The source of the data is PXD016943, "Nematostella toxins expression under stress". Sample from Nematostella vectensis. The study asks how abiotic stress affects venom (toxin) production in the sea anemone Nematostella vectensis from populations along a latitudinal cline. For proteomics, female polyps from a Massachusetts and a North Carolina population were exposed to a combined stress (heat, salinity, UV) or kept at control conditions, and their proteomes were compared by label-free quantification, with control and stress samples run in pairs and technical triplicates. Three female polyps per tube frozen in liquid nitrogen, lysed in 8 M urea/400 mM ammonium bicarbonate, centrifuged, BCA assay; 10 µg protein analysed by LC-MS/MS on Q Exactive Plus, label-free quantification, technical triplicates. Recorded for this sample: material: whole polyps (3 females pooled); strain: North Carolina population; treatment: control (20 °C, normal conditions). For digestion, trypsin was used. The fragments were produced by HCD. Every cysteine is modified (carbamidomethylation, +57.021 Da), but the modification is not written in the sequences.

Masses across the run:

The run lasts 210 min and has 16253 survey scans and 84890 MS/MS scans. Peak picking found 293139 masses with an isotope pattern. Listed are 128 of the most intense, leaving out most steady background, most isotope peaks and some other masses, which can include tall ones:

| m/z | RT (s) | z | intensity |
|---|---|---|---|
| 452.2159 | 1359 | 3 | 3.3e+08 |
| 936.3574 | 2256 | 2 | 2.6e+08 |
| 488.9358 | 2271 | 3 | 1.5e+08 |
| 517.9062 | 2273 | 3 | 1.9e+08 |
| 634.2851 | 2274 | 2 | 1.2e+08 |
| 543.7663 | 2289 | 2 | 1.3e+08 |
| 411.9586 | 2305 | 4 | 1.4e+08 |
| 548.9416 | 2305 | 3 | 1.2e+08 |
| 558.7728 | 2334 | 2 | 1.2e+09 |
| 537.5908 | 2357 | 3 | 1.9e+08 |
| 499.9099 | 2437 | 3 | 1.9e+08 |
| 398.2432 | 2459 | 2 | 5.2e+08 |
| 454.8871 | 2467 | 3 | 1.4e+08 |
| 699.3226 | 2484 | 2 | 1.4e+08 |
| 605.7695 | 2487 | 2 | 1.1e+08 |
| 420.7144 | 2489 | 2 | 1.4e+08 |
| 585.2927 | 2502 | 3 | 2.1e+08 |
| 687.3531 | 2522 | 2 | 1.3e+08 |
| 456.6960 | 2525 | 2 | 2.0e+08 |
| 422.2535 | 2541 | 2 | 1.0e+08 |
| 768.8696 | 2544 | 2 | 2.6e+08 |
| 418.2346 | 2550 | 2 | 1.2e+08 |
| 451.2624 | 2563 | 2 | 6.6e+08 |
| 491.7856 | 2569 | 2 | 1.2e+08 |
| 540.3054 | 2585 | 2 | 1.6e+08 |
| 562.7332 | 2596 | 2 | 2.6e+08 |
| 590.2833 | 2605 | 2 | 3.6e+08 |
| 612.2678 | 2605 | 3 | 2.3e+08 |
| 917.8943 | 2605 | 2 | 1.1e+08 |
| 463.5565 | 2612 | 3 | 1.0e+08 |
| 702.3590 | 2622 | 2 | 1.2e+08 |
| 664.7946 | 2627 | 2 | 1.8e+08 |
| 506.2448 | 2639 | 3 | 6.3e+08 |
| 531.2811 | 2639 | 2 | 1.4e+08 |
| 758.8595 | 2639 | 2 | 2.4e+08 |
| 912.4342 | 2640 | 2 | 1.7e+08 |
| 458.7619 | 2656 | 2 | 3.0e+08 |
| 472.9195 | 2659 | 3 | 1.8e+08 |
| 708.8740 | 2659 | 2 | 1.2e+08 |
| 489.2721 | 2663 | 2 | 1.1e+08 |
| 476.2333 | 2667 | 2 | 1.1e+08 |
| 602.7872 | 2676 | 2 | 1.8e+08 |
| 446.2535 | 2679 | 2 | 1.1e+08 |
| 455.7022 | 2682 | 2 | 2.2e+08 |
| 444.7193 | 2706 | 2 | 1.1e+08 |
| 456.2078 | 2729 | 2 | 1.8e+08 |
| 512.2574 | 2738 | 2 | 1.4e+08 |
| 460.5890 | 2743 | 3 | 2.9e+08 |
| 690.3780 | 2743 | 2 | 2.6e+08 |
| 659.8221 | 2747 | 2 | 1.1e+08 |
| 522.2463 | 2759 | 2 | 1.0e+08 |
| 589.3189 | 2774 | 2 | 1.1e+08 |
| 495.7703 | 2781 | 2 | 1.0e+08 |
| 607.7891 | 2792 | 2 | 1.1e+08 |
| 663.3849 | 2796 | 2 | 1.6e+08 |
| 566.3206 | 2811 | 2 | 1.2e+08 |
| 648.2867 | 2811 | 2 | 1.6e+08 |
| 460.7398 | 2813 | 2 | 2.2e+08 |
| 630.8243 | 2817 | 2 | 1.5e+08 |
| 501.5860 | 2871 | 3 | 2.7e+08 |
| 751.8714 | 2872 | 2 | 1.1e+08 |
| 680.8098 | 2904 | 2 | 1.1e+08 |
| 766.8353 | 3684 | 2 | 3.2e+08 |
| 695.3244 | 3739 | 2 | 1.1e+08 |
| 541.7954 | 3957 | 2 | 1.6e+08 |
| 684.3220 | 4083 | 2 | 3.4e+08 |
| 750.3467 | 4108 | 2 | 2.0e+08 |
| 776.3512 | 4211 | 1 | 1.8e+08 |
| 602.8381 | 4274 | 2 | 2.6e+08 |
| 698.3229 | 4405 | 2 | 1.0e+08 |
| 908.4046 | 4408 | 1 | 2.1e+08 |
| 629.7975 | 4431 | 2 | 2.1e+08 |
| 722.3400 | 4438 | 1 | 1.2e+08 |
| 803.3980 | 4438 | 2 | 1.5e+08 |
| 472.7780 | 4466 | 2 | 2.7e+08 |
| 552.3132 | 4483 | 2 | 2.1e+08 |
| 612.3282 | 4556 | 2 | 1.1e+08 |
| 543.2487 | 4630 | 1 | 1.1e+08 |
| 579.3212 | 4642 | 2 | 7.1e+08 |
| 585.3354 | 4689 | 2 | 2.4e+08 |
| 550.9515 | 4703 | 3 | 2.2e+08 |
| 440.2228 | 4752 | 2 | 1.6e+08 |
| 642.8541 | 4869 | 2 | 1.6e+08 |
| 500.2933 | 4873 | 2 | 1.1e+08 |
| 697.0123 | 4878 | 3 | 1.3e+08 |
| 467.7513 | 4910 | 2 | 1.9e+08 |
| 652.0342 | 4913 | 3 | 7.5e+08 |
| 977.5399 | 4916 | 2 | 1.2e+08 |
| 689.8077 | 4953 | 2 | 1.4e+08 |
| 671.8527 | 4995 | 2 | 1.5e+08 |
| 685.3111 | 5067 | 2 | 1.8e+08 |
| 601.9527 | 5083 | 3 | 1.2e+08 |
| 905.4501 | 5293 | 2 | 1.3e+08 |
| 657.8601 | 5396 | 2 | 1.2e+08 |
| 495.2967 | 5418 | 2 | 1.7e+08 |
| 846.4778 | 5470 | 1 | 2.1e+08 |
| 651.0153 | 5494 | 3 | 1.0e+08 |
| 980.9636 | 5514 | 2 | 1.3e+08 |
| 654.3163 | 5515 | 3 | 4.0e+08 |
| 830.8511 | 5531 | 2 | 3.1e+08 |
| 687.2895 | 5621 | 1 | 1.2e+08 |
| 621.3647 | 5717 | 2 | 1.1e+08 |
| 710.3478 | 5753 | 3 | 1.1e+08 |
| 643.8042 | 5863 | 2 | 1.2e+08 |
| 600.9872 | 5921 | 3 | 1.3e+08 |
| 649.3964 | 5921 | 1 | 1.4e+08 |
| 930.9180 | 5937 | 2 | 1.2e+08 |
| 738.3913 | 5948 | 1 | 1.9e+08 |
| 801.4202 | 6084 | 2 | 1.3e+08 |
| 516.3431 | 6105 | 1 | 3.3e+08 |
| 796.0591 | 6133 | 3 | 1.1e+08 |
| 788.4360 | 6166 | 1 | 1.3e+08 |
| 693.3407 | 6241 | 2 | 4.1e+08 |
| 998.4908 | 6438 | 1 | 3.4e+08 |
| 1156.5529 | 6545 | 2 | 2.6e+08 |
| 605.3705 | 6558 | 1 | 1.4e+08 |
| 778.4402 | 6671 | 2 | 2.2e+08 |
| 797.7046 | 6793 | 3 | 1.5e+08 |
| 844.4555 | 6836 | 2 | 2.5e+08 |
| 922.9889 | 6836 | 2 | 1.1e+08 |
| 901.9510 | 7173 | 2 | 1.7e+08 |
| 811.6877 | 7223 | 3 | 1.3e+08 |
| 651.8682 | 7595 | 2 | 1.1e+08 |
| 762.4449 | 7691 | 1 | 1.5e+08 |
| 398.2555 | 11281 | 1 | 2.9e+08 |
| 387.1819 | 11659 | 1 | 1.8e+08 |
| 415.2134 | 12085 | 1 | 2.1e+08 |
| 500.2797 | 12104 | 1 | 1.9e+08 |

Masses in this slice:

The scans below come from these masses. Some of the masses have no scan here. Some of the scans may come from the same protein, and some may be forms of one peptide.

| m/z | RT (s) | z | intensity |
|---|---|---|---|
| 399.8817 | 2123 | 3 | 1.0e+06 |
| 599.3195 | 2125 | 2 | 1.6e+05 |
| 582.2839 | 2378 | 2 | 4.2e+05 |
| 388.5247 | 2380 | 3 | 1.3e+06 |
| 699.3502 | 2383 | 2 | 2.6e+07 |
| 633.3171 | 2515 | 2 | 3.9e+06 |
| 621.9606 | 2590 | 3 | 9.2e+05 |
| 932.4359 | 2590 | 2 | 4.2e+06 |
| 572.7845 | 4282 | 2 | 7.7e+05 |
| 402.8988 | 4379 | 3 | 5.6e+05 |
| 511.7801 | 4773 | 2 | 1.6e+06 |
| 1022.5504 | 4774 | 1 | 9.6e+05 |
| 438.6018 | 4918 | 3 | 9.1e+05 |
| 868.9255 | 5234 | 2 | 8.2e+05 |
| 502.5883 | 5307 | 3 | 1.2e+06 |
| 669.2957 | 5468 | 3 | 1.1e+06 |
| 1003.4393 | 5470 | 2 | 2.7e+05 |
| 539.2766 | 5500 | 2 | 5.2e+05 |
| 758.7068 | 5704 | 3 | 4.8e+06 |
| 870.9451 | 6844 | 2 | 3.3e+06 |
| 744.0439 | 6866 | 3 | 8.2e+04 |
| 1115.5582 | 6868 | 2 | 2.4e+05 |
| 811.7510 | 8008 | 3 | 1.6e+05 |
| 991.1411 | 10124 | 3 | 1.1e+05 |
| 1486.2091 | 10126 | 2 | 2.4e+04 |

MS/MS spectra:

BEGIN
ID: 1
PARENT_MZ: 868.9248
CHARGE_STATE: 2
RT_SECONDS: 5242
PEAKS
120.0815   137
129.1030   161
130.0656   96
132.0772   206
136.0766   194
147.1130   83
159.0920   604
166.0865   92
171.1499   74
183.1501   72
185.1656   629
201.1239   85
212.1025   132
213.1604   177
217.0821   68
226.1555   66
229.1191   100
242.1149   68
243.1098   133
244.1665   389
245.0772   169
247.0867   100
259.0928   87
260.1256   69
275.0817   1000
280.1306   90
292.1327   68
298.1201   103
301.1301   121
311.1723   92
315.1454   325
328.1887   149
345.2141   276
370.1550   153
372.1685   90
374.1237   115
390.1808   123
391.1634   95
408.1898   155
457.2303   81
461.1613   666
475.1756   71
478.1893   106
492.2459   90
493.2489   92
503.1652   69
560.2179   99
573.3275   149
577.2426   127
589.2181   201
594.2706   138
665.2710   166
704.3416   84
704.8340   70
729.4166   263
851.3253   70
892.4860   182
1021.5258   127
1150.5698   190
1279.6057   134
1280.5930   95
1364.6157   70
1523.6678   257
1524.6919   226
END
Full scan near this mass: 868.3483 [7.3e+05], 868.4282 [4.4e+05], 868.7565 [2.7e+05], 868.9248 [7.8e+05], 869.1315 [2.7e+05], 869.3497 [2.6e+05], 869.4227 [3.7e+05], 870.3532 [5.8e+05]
Labelled peaks:
147.1130 → y1
244.1665 → y2
345.2141 → y3
573.3275 → y5
729.4166 → y7
892.4860 → y8
1021.5258 → y9
1150.5698 → y10
1279.6057 → y11
704.8340 → y12 2+
1523.6678 → y13
213.1604 → b2
328.1887 → b3
457.2303 → b4
129.1030 → y1-H2O
226.1555 → y2-H2O
185.1656 → a2
374.1237 → internal DEE
503.1652 → internal DEEE
136.0766 → imm Y
Leading candidate: VIDEEEEYGVDITPK at M+1
ID confidence: very high
Protein: peptidylprolyl isomerase (NEMVEDRAFT_v1g183679, A7RZA5)

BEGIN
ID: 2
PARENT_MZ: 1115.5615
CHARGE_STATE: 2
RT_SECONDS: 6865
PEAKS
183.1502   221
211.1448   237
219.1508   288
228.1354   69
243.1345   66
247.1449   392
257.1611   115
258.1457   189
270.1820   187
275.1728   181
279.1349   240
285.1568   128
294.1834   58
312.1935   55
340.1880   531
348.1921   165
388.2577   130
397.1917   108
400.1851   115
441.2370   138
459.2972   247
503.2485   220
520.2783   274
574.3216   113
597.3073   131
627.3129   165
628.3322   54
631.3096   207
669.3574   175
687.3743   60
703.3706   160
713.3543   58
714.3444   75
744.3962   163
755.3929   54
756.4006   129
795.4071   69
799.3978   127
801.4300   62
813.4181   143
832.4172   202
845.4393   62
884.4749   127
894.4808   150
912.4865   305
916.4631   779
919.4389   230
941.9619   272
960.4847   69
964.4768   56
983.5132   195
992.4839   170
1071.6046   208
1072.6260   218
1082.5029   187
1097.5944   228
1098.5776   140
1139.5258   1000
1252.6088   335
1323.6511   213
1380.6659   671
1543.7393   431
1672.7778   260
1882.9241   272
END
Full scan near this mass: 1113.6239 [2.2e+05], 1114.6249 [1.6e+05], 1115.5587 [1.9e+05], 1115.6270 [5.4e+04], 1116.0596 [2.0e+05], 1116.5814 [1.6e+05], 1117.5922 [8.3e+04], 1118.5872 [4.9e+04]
Labelled peaks:
275.1728 → y2
388.2577 → y3
459.2972 → y4
574.3216 → y5
703.3706 → y6
832.4172 → y7
919.4389 → y8
1082.5029 → y9
1139.5258 → y10
1252.6088 → y11
1323.6511 → y12
1380.6659 → y13
1543.7393 → y14
1672.7778 → y15
1882.9241 → y17
941.9619 → y17 2+
992.4839 → y18 2+
247.1449 → b2
348.1921 → b3
687.3743 → b6
257.1611 → y2-H2O
258.1457 → y2-NH3
669.3574 → b6-H2O
960.4847 → b9-H2O
219.1508 → a2
183.1502 → internal PL-CO
211.1448 → internal PL
243.1345 → internal LE
294.1834 → internal TPL-H2O
312.1935 → internal TPL
340.1880 → internal PLE
441.2370 → internal TPLE
503.2485 → internal PLEY
631.3096 → internal PLEYGA
Leading candidate: VFTPLEYGAIGYSEEDAIQK
ID confidence: very high
Protein: thioredoxin-disulfide reductase (NADPH) (NEMVEDRAFT_v1g188544, A7SDH7)

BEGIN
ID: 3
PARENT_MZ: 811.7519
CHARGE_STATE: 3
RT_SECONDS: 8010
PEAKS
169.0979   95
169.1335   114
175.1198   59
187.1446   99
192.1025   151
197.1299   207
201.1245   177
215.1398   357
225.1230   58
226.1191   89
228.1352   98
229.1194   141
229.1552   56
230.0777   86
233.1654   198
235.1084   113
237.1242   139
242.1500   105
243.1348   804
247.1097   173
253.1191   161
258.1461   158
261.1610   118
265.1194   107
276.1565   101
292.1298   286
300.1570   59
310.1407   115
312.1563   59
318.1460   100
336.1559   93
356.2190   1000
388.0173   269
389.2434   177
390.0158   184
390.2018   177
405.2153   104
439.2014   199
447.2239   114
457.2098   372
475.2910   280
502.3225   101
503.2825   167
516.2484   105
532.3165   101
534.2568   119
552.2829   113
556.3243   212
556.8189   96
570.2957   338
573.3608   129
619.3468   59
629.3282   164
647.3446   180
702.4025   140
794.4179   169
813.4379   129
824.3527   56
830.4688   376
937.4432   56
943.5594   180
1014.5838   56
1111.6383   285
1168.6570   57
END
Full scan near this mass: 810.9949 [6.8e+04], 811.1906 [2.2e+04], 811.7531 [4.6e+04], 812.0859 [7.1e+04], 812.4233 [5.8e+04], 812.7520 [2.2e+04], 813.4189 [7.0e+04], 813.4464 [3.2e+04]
Labelled peaks:
276.1565 → y2
389.2434 → y3
502.3225 → y4
573.3608 → y5
702.4025 → y6
830.4688 → y7
943.5594 → y8
1014.5838 → y9
1111.6383 → y10
556.3243 → y10 2+
1168.6570 → y11
265.1194 → b2
336.1559 → b3
824.3527 → b7
937.4432 → b8
258.1461 → y2-H2O
813.4379 → y7-NH3
247.1097 → b2-H2O
318.1460 → b3-H2O
237.1242 → a2
226.1191 → internal GPA
356.2190 → internal LLE
Leading candidate: YTAMELDLVDNGPAIQEALLEK
ID confidence: very high
Protein: thioredoxin-disulfide reductase (NADPH) (NEMVEDRAFT_v1g188544, A7SDH7)

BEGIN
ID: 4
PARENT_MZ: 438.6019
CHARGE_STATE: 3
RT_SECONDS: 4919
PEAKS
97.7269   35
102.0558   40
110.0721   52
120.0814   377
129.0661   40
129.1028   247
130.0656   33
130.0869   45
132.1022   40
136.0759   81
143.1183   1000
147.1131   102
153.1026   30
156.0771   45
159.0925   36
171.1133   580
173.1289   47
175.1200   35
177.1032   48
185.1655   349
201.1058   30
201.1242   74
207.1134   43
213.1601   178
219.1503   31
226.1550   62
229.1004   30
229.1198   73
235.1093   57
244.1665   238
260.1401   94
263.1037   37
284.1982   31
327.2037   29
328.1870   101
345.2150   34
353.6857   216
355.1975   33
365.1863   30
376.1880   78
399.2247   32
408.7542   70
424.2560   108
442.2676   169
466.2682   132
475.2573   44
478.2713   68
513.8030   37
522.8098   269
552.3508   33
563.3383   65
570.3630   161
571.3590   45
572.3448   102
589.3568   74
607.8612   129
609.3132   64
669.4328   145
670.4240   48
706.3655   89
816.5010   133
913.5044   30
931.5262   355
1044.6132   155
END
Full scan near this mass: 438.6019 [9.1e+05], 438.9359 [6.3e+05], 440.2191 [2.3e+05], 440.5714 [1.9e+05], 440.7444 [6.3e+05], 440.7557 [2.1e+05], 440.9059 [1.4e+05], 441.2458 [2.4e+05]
Labelled peaks:
147.1131 → y1
244.1665 → y2
345.2150 → y3
442.2676 → y4
570.3630 → y5
669.4328 → y6
816.5010 → y7
408.7542 → y7 2+
931.5262 → y8
466.2682 → y8 2+
1044.6132 → y9
522.8098 → y9 2+
572.3448 → y10 2+
607.8612 → y11 2+
171.1133 → b2
129.1028 → y1-H2O
130.0869 → y1-NH3
226.1550 → y2-H2O
327.2037 → y3-H2O
328.1870 → y3-NH3
424.2560 → y4-H2O
552.3508 → y5-H2O
513.8030 → y9-H2O 2+
563.3383 → y10-H2O 2+
153.1026 → b2-H2O
143.1183 → a2
185.1655 → internal VL-CO
201.1242 → internal LD-CO
213.1601 → internal VL
229.1198 → internal LD
235.1093 → internal DF-CO
263.1037 → internal DF
284.1982 → internal AVL
376.1880 → internal LDF
399.2247 → internal AVLD
475.2573 → internal VLDF
120.0814 → imm F
Leading candidate: VAVLDFVKPTPK
ID confidence: very high
Protein: thioredoxin-disulfide reductase (NADPH) (NEMVEDRAFT_v1g188544, A7SDH7)

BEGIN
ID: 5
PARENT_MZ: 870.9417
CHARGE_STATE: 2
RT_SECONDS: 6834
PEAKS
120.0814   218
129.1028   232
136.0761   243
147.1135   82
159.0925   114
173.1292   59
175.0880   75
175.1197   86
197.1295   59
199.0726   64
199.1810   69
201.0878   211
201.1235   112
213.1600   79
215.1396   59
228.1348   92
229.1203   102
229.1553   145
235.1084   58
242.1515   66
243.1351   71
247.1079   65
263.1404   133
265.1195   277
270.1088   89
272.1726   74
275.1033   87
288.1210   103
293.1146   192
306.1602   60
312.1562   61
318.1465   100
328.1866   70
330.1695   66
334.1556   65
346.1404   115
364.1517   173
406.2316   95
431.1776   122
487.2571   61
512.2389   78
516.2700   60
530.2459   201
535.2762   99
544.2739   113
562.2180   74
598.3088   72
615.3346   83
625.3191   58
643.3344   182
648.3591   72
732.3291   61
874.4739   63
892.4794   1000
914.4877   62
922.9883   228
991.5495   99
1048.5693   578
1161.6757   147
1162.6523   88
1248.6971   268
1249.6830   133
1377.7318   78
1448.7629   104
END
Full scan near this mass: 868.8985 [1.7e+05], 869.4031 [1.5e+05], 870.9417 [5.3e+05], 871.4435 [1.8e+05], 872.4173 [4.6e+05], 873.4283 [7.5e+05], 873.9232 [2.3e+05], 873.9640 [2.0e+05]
Labelled peaks:
147.1135 → y1
406.2316 → y4
535.2762 → y5
648.3591 → y6
892.4794 → y8
991.5495 → y9
1048.5693 → y10
1248.6971 → y12
1377.7318 → y13
1448.7629 → y14
293.1146 → b2
364.1517 → b3
129.1028 → y1-H2O
201.1235 → y2-NH3
874.4739 → y8-H2O
275.1033 → b2-H2O
346.1404 → b3-H2O
562.2180 → b5-H2O
732.3291 → b7-H2O
265.1195 → a2
197.1295 → internal VP
201.0878 → internal AE
215.1396 → internal LE-CO
235.1084 → internal YA
243.1351 → internal LE
270.1088 → internal AES-H2O
288.1210 → internal AES
312.1562 → internal ESL-H2O
330.1695 → internal ESL
487.2571 → internal PFLE
120.0814 → imm F
136.0761 → imm Y
Leading candidate: EYAESLGVPFLETSAK
ID confidence: very high
Protein: Ras-related protein Rab-1A (NEMVEDRAFT_v1g167582, A7S806)

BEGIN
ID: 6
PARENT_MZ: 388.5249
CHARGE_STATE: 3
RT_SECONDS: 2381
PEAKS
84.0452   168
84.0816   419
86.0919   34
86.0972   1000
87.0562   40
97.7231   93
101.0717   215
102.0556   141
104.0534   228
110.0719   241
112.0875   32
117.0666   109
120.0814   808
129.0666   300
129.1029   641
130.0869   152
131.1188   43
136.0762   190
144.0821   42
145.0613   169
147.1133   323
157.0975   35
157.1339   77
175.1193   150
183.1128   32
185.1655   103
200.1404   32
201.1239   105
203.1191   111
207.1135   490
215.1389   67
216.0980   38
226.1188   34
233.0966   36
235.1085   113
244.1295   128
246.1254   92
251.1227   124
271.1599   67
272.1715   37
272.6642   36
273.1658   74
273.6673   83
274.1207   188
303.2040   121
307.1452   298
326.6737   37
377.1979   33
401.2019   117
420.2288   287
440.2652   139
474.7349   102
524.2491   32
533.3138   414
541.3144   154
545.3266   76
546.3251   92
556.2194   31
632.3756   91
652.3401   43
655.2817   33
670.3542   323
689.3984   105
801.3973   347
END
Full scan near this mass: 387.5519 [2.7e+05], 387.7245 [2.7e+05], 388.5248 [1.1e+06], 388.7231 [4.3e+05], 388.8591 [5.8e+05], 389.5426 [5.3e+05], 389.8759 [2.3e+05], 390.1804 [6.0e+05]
Labelled peaks:
147.1133 → y1
303.2040 → y3
440.2652 → y4
541.3144 → y5
271.1599 → y5 2+
670.3542 → y6
801.3973 → y7
401.2019 → y7 2+
474.7349 → y8 2+
129.0666 → b2
216.0980 → b3
129.1029 → y1-H2O
130.0869 → y1-NH3
652.3401 → y6-H2O
326.6737 → y6-H2O 2+
101.0717 → a2
84.0452 → imm E-H2O
84.0816 → imm K-NH3
102.0556 → imm E
104.0534 → imm M
110.0719 → imm H
120.0814 → imm F
Leading candidate: AGSFMETHGVK
ID confidence: very high
Protein: thioredoxin-disulfide reductase (NADPH) (NEMVEDRAFT_v1g188544, A7SDH7)

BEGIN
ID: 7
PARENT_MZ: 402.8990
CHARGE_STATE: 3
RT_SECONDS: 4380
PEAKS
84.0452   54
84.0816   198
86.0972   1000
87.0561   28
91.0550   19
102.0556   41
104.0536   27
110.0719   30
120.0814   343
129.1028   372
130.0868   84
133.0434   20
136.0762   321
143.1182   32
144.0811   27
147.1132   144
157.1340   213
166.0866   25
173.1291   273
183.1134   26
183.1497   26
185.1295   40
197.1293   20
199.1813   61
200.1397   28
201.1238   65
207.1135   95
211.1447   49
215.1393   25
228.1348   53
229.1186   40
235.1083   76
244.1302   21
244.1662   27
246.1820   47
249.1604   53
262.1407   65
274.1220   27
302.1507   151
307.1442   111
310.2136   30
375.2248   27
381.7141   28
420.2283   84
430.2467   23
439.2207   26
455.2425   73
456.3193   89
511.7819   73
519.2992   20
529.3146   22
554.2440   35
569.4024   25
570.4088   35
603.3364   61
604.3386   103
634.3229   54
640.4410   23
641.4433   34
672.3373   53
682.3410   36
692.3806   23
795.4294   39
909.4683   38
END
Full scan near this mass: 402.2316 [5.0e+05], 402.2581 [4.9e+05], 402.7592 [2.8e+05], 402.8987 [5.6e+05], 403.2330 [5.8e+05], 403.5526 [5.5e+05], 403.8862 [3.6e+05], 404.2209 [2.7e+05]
Labelled peaks:
147.1132 → y1
439.2207 → y3
554.2440 → y4
682.3410 → y5
795.4294 → y6
909.4683 → y7
455.2425 → y7 2+
511.7819 → y8 2+
185.1295 → b2
129.1028 → y1-H2O
130.0868 → y1-NH3
157.1340 → a2
84.0452 → imm E-H2O
84.0816 → imm K-NH3
86.0972 → imm L/I
87.0561 → imm N
102.0556 → imm E
136.0762 → imm Y
Leading candidate: ALLNLKDYEK
ID confidence: very high
Protein: peptidylprolyl isomerase (NEMVEDRAFT_v1g183679, A7RZA5)

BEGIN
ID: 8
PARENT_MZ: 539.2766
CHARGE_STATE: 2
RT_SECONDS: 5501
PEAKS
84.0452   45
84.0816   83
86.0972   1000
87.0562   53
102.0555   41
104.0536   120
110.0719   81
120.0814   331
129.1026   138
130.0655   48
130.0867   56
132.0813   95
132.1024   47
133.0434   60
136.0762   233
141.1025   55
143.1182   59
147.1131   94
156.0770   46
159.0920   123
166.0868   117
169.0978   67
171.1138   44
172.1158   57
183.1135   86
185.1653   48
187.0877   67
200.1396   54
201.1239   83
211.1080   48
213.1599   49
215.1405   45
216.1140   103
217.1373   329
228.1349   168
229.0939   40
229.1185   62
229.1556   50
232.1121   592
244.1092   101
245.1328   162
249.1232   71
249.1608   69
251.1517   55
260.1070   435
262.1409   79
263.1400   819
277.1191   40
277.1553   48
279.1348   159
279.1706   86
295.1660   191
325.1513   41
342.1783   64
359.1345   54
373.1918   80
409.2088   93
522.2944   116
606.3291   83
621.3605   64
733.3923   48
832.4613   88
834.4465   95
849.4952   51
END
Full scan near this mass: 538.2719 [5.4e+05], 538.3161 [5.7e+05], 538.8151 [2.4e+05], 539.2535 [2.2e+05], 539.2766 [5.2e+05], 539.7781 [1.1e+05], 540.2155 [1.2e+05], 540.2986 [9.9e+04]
Labelled peaks:
147.1131 → y1
606.3291 → y6
834.4465 → y8
244.1092 → b2
359.1345 → b3
129.1026 → y1-H2O
130.0867 → y1-NH3
409.2088 → y8-NH3 2+
216.1140 → a2
228.1349 → internal GVA
84.0816 → imm K-NH3
86.0972 → imm L/I
104.0536 → imm M
159.0920 → imm W
Leading candidate: GWDIGVATMK
ID confidence: low
Protein: peptidylprolyl isomerase (NEMVEDRAFT_v1g183679, A7RZA5), if the peptide is right

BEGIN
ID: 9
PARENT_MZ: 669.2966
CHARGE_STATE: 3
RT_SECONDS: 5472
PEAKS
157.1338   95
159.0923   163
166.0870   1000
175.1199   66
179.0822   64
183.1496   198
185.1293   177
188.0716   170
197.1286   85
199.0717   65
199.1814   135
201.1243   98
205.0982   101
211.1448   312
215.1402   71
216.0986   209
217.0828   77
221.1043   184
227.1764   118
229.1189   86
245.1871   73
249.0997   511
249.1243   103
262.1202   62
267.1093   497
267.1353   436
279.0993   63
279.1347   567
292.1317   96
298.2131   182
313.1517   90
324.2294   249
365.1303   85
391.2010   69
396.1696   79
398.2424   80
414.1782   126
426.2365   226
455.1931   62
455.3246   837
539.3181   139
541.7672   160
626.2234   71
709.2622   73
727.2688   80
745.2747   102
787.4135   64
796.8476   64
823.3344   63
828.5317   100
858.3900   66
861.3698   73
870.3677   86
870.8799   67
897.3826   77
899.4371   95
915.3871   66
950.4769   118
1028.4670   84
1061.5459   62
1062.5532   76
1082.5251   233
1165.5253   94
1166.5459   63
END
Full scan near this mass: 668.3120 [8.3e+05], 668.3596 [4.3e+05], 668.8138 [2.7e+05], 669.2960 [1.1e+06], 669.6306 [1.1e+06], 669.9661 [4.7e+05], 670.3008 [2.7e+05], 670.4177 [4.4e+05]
Labelled peaks:
166.0870 → y1
267.1353 → y2
396.1696 → y3
796.8476 → y14 2+
267.1093 → b2
414.1782 → b3
745.2747 → b6
915.3871 → b8
1028.4670 → b9
1165.5253 → b10
870.3677 → b15 2+
249.1243 → y2-H2O
823.3344 → y7-H2O
249.0997 → b2-H2O
626.2234 → b5-H2O
727.2688 → b6-H2O
897.3826 → b8-H2O
861.3698 → b15-H2O 2+
Leading candidate: EHFDDTIGIHPTCSETF
ID confidence: very high
Protein: thioredoxin-disulfide reductase (NADPH) (NEMVEDRAFT_v1g188544, A7SDH7)

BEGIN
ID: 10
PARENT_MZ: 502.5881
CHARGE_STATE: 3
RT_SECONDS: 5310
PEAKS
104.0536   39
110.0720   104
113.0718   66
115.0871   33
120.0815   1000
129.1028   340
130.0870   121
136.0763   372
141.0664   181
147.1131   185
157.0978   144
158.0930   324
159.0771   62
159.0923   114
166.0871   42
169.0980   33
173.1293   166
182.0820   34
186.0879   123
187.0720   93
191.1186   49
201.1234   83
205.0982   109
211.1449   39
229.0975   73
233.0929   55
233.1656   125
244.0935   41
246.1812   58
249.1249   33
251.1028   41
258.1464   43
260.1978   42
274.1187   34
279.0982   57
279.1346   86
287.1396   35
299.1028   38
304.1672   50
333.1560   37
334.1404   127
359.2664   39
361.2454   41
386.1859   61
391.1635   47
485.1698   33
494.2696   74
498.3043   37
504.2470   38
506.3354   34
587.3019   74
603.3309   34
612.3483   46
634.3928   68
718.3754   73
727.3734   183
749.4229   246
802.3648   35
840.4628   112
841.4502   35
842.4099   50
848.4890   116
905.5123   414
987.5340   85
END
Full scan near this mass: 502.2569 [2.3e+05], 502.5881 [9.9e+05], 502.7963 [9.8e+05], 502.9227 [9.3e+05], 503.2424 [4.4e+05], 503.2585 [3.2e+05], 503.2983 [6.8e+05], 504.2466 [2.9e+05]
Labelled peaks:
147.1131 → y1
260.1978 → y2
361.2454 → y3
498.3043 → y4
612.3483 → y5
727.3734 → y6
840.4628 → y7
987.5340 → y8
494.2696 → y8 2+
587.3019 → y10 2+
186.0879 → b2
333.1560 → b3
129.1028 → y1-H2O
130.0870 → y1-NH3
158.0930 → a2
334.1404 → internal FGE
110.0720 → imm H
120.0815 → imm F
Leading candidate: NAFGEFIDNHTIK
ID confidence: very high
Protein: thioredoxin-disulfide reductase (NADPH) (NEMVEDRAFT_v1g188544, A7SDH7)

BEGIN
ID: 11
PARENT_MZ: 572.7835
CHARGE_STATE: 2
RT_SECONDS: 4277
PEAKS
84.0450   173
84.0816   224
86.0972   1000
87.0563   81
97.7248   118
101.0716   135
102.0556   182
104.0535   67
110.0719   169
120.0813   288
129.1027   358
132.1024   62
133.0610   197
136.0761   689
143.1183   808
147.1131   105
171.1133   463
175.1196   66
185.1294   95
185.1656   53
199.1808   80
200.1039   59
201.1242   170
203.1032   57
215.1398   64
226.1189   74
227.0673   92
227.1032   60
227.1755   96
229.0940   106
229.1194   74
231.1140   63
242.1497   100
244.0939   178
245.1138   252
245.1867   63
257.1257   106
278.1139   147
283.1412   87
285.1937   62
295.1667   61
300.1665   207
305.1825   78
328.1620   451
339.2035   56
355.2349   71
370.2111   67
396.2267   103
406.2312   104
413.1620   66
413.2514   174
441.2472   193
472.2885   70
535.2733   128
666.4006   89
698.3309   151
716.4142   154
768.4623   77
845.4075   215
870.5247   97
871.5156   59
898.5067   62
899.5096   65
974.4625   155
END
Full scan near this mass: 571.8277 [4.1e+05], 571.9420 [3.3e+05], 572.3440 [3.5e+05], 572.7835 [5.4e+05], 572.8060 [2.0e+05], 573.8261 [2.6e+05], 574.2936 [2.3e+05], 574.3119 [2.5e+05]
Labelled peaks:
147.1131 → y1
305.1825 → y3
406.2312 → y4
535.2733 → y5
698.3309 → y6
845.4075 → y7
171.1133 → b2
129.1027 → y1-H2O
201.1242 → y2-NH3
143.1183 → a2
84.0450 → imm E-H2O
84.0816 → imm K-NH3
86.0972 → imm L/I
102.0556 → imm E
120.0813 → imm F
136.0761 → imm Y
Leading candidate: GLEFYETSAK
ID confidence: very high
Protein: a variant or close relative of Ras-related protein Rab-1A (NEMVEDRAFT_v1g167582, A7S806)

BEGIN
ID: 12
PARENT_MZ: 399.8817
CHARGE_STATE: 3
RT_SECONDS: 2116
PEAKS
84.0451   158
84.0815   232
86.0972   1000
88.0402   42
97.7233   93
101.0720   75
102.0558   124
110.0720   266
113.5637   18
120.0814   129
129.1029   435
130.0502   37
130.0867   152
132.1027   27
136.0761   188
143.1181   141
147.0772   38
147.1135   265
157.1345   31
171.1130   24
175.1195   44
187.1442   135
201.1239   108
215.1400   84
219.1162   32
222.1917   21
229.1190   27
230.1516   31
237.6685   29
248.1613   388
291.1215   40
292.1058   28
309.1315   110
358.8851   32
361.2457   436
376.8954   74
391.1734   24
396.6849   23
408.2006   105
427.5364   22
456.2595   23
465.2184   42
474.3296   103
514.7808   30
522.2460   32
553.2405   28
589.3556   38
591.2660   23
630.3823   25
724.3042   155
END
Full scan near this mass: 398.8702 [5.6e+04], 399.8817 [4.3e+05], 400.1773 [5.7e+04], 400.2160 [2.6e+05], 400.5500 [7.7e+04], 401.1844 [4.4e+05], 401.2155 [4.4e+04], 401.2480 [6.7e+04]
Labelled peaks:
147.1135 → y1
248.1613 → y2
361.2457 → y3
474.3296 → y4
237.6685 → y4 2+
589.3556 → y5
309.1315 → b3
408.2006 → b4
465.2184 → b5
522.2460 → b6
724.3042 → b8
129.1029 → y1-H2O
130.0867 → y1-NH3
230.1516 → y2-H2O
291.1215 → b3-H2O
292.1058 → b3-NH3
391.1734 → b4-NH3
591.2660 → b7-H2O
187.1442 → internal IT-CO
201.1239 → internal DI-CO
215.1400 → internal IT
229.1190 → internal DI
84.0815 → imm K-NH3
86.0972 → imm L/I
88.0402 → imm D
110.0720 → imm H
Leading candidate: GNHVGGSDIITK
ID confidence: very high
Protein: thioredoxin-disulfide reductase (NADPH) (NEMVEDRAFT_v1g188544, A7SDH7)

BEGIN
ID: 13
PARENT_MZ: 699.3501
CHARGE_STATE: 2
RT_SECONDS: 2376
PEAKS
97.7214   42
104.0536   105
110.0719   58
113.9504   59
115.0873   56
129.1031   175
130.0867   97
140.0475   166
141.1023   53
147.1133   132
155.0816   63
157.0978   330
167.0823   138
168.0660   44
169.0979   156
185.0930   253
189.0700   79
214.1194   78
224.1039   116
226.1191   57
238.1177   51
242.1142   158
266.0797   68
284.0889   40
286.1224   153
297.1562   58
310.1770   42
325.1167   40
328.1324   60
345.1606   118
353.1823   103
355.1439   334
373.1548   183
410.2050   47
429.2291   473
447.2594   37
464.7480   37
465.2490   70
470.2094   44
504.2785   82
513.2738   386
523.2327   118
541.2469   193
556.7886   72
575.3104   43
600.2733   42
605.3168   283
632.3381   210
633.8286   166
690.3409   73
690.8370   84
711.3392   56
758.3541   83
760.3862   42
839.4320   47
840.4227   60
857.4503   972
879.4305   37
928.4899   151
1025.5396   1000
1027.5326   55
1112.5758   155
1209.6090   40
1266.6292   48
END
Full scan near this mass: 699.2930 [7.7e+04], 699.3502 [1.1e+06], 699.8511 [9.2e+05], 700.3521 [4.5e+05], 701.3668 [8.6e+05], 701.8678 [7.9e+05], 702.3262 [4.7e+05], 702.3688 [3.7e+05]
Labelled peaks:
147.1133 → y1
447.2594 → y4
504.2785 → y5
575.3104 → y6
632.3381 → y7
857.4503 → y9
429.2291 → y9 2+
928.4899 → y10
464.7480 → y10 2+
1025.5396 → y11
513.2738 → y11 2+
1112.5758 → y12
556.7886 → y12 2+
605.3168 → y13 2+
633.8286 → y14 2+
189.0700 → b2
286.1224 → b3
373.1548 → b4
470.2094 → b5
541.2469 → b6
129.1031 → y1-H2O
130.0867 → y1-NH3
839.4320 → y9-H2O
840.4227 → y9-NH3
355.1439 → b4-H2O
523.2327 → b6-H2O
345.1606 → a4
690.3409 → parent-H2O 2+
690.8370 → parent-NH3 2+
141.1023 → internal PA-CO
155.0816 → internal GP
157.0978 → internal PS-CO
167.0823 → internal PS-H2O
169.0979 → internal PA
185.0930 → internal PS
214.1194 → internal NV
224.1039 → internal GPS-H2O
226.1191 → internal PQ
242.1142 → internal GPS
297.1562 → internal APQ
353.1823 → internal PSPA
104.0536 → imm M
Leading candidate: MGPSPAPQGAGSNVK
ID confidence: very high
Protein: Ras-related protein Rab-1A (NEMVEDRAFT_v1g167582, A7S806)

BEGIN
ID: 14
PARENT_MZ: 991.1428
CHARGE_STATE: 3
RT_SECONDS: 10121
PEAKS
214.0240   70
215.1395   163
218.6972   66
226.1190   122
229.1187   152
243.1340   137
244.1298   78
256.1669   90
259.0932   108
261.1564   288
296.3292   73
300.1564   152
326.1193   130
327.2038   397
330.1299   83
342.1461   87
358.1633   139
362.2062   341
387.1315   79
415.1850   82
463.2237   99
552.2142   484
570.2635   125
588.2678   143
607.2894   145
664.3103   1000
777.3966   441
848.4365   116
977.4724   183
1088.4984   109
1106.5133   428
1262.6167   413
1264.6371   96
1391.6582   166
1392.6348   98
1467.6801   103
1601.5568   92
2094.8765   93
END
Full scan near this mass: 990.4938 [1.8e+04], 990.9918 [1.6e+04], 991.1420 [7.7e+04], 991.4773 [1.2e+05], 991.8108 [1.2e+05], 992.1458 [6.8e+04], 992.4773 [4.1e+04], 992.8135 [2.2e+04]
Labelled peaks:
261.1564 → y2
362.2062 → y3
607.2894 → y5
664.3103 → y6
777.3966 → y7
848.4365 → y8
977.4724 → y9
1106.5133 → y10
1262.6167 → y12
1391.6582 → y13
229.1187 → b2
358.1633 → b3
1467.6801 → b14
244.1298 → y2-NH3
1088.4984 → y10-H2O
588.2678 → b5-H2O
215.1395 → internal LE-CO
243.1340 → internal LE
259.0932 → internal EE
300.1564 → internal LEG
330.1299 → internal EEA
415.1850 → internal EGVE
Leading candidate: EVEFTFGEGTEAGLLEGVEEAIGNMTNK
ID confidence: high
Protein: peptidylprolyl isomerase (NEMVEDRAFT_v1g183679, A7RZA5)

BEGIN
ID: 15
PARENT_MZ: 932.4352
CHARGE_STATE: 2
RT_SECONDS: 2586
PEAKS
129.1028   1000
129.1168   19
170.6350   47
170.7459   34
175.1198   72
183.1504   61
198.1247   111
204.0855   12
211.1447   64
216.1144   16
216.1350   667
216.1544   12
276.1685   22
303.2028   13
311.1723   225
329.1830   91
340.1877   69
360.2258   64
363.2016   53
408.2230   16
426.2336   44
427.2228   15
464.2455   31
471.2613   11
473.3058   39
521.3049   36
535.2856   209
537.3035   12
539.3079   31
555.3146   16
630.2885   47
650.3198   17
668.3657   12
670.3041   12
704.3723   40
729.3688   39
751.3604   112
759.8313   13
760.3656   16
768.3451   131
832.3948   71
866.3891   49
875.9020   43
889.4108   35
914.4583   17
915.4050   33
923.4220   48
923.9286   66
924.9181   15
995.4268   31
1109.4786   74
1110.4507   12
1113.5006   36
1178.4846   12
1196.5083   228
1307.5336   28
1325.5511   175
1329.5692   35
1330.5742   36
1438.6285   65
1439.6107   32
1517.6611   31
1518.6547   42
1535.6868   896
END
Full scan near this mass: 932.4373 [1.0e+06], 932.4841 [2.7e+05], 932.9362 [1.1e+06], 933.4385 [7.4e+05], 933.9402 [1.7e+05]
Labelled peaks:
175.1198 → y1
276.1685 → y2
363.2016 → y3
464.2455 → y4
535.2856 → y5
650.3198 → y6
751.3604 → y7
866.3891 → y8
995.4268 → y9
1109.4786 → y10
1196.5083 → y11
1325.5511 → y12
1438.6285 → y13
1535.6868 → y14
768.3451 → y14 2+
832.3948 → y15 2+
875.9020 → y16 2+
329.1830 → b3
426.2336 → b4
668.3657 → b6
1113.5006 → b10
1329.5692 → b12
1178.4846 → y11-H2O
1307.5336 → y12-H2O
1517.6611 → y14-H2O
1518.6547 → y14-NH3
759.8313 → y14-NH3 2+
311.1723 → b3-H2O
408.2230 → b4-H2O
521.3049 → b5-H2O
923.4220 → parent-H2O 2+
923.9286 → parent-NH3 2+
183.1504 → internal PL-CO
198.1247 → internal SK-H2O
211.1447 → internal PL
216.1350 → internal SK
340.1877 → internal PLE
427.2228 → internal PLES
670.3041 → internal PLESNE
1330.5742 → b12 13C
Leading candidate: (ac)-ASKPLESNEDTDATSTR
ID confidence: very high
Protein: peptidylprolyl isomerase (NEMVEDRAFT_v1g183679, A7RZA5)

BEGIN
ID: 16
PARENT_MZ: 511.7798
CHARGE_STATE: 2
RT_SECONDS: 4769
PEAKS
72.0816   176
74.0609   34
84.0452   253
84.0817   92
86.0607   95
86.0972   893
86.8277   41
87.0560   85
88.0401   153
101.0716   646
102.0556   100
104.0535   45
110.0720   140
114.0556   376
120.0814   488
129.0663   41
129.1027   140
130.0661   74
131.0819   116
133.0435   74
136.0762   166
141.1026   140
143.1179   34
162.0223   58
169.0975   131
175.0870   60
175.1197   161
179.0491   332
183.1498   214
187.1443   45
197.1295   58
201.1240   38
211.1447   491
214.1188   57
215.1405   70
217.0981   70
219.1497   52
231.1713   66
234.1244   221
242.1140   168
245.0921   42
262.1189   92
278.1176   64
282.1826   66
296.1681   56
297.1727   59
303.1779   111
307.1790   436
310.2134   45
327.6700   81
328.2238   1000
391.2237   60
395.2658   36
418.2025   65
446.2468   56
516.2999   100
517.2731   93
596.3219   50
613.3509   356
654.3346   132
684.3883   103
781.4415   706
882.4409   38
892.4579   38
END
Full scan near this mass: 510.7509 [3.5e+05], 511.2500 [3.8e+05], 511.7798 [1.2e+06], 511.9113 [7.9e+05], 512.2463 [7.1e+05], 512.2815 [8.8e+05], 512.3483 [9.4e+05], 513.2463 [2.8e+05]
Labelled peaks:
175.1197 → y1
516.2999 → y4
613.3509 → y5
307.1790 → y5 2+
684.3883 → y6
781.4415 → y7
391.2237 → y7 2+
114.0556 → b1
242.1140 → b2
596.3219 → y5-NH3
86.0607 → a1
214.1188 → a2
84.0452 → imm Q-NH3
86.0972 → imm L/I
101.0716 → imm Q
104.0535 → imm M
Leading candidate: (ac)-AQPAPPMIR
ID confidence: very high
Protein: Staphylococcal nuclease domain-containing protein 1 (NEMVEDRAFT_v1g183195, A7RXU0)

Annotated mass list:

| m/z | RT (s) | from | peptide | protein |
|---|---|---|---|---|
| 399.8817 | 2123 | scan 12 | GNHVGGSDIITK | thioredoxin-disulfide reductase (NADPH) (A7SDH7) |
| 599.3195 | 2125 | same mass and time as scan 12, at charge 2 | GNHVGGSDIITK | thioredoxin-disulfide reductase (NADPH) (A7SDH7) |
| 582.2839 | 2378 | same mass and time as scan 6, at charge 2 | AGSFMETHGVK | thioredoxin-disulfide reductase (NADPH) (A7SDH7) |
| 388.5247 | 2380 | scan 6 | AGSFMETHGVK | thioredoxin-disulfide reductase (NADPH) (A7SDH7) |
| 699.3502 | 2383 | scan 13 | MGPSPAPQGAGSNVK | Ras-related protein Rab-1A (A7S806) |
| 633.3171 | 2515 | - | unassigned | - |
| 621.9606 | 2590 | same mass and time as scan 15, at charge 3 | (ac)-ASKPLESNEDTDATSTR | peptidylprolyl isomerase (A7RZA5) |
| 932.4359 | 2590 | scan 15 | (ac)-ASKPLESNEDTDATSTR | peptidylprolyl isomerase (A7RZA5) |
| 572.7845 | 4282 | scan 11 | GLEFYETSAK | a variant or close relative of Ras-related protein Rab-1A (A7S806) |
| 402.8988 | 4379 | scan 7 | ALLNLKDYEK | peptidylprolyl isomerase (A7RZA5) |
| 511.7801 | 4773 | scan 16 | (ac)-AQPAPPMIR | Staphylococcal nuclease domain-containing protein 1 (A7RXU0) |
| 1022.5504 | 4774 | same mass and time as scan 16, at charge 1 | (ac)-AQPAPPMIR | Staphylococcal nuclease domain-containing protein 1 (A7RXU0) |
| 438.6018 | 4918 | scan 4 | VAVLDFVKPTPK | thioredoxin-disulfide reductase (NADPH) (A7SDH7) |
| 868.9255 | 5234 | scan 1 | VIDEEEEYGVDITPK at M+1 | peptidylprolyl isomerase (A7RZA5) |
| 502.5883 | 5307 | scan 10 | NAFGEFIDNHTIK | thioredoxin-disulfide reductase (NADPH) (A7SDH7) |
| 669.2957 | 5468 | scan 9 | EHFDDTIGIHPTCSETF | thioredoxin-disulfide reductase (NADPH) (A7SDH7) |
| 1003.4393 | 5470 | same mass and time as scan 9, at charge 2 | EHFDDTIGIHPTCSETF | thioredoxin-disulfide reductase (NADPH) (A7SDH7) |
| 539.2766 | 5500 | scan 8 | GWDIGVATMK (only a guess) | peptidylprolyl isomerase (A7RZA5), if the peptide is right |
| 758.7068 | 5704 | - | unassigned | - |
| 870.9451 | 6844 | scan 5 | EYAESLGVPFLETSAK | Ras-related protein Rab-1A (A7S806) |
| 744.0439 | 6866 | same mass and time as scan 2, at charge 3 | VFTPLEYGAIGYSEEDAIQK | thioredoxin-disulfide reductase (NADPH) (A7SDH7) |
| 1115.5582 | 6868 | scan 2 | VFTPLEYGAIGYSEEDAIQK | thioredoxin-disulfide reductase (NADPH) (A7SDH7) |
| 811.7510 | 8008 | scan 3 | YTAMELDLVDNGPAIQEALLEK | thioredoxin-disulfide reductase (NADPH) (A7SDH7) |
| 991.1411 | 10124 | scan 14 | EVEFTFGEGTEAGLLEGVEEAIGNMTNK | peptidylprolyl isomerase (A7RZA5) |
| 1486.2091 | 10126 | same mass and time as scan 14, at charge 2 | EVEFTFGEGTEAGLLEGVEEAIGNMTNK | peptidylprolyl isomerase (A7RZA5) |

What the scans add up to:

- Scans 1, 7, 14 and 15: 4 peptides of peptidylprolyl isomerase (NEMVEDRAFT_v1g183679, A7RZA5). These scans cover residues 2-33, 188-215 and 362-371 of its 491 residues. Scan 8 may belong here too.
- Scans 2, 3, 4, 6, 9, 10 and 12: 7 peptides of thioredoxin-disulfide reductase (NADPH) (NEMVEDRAFT_v1g188544, A7SDH7). These scans cover residues 45-66, 79-90, 135-146, 226-238, 333-343, 470-489 and 559-575 of its 593 residues.
- Scans 5, 11 and 13: 3 peptides of Ras-related protein Rab-1A (NEMVEDRAFT_v1g167582, A7S806) or of its close relatives.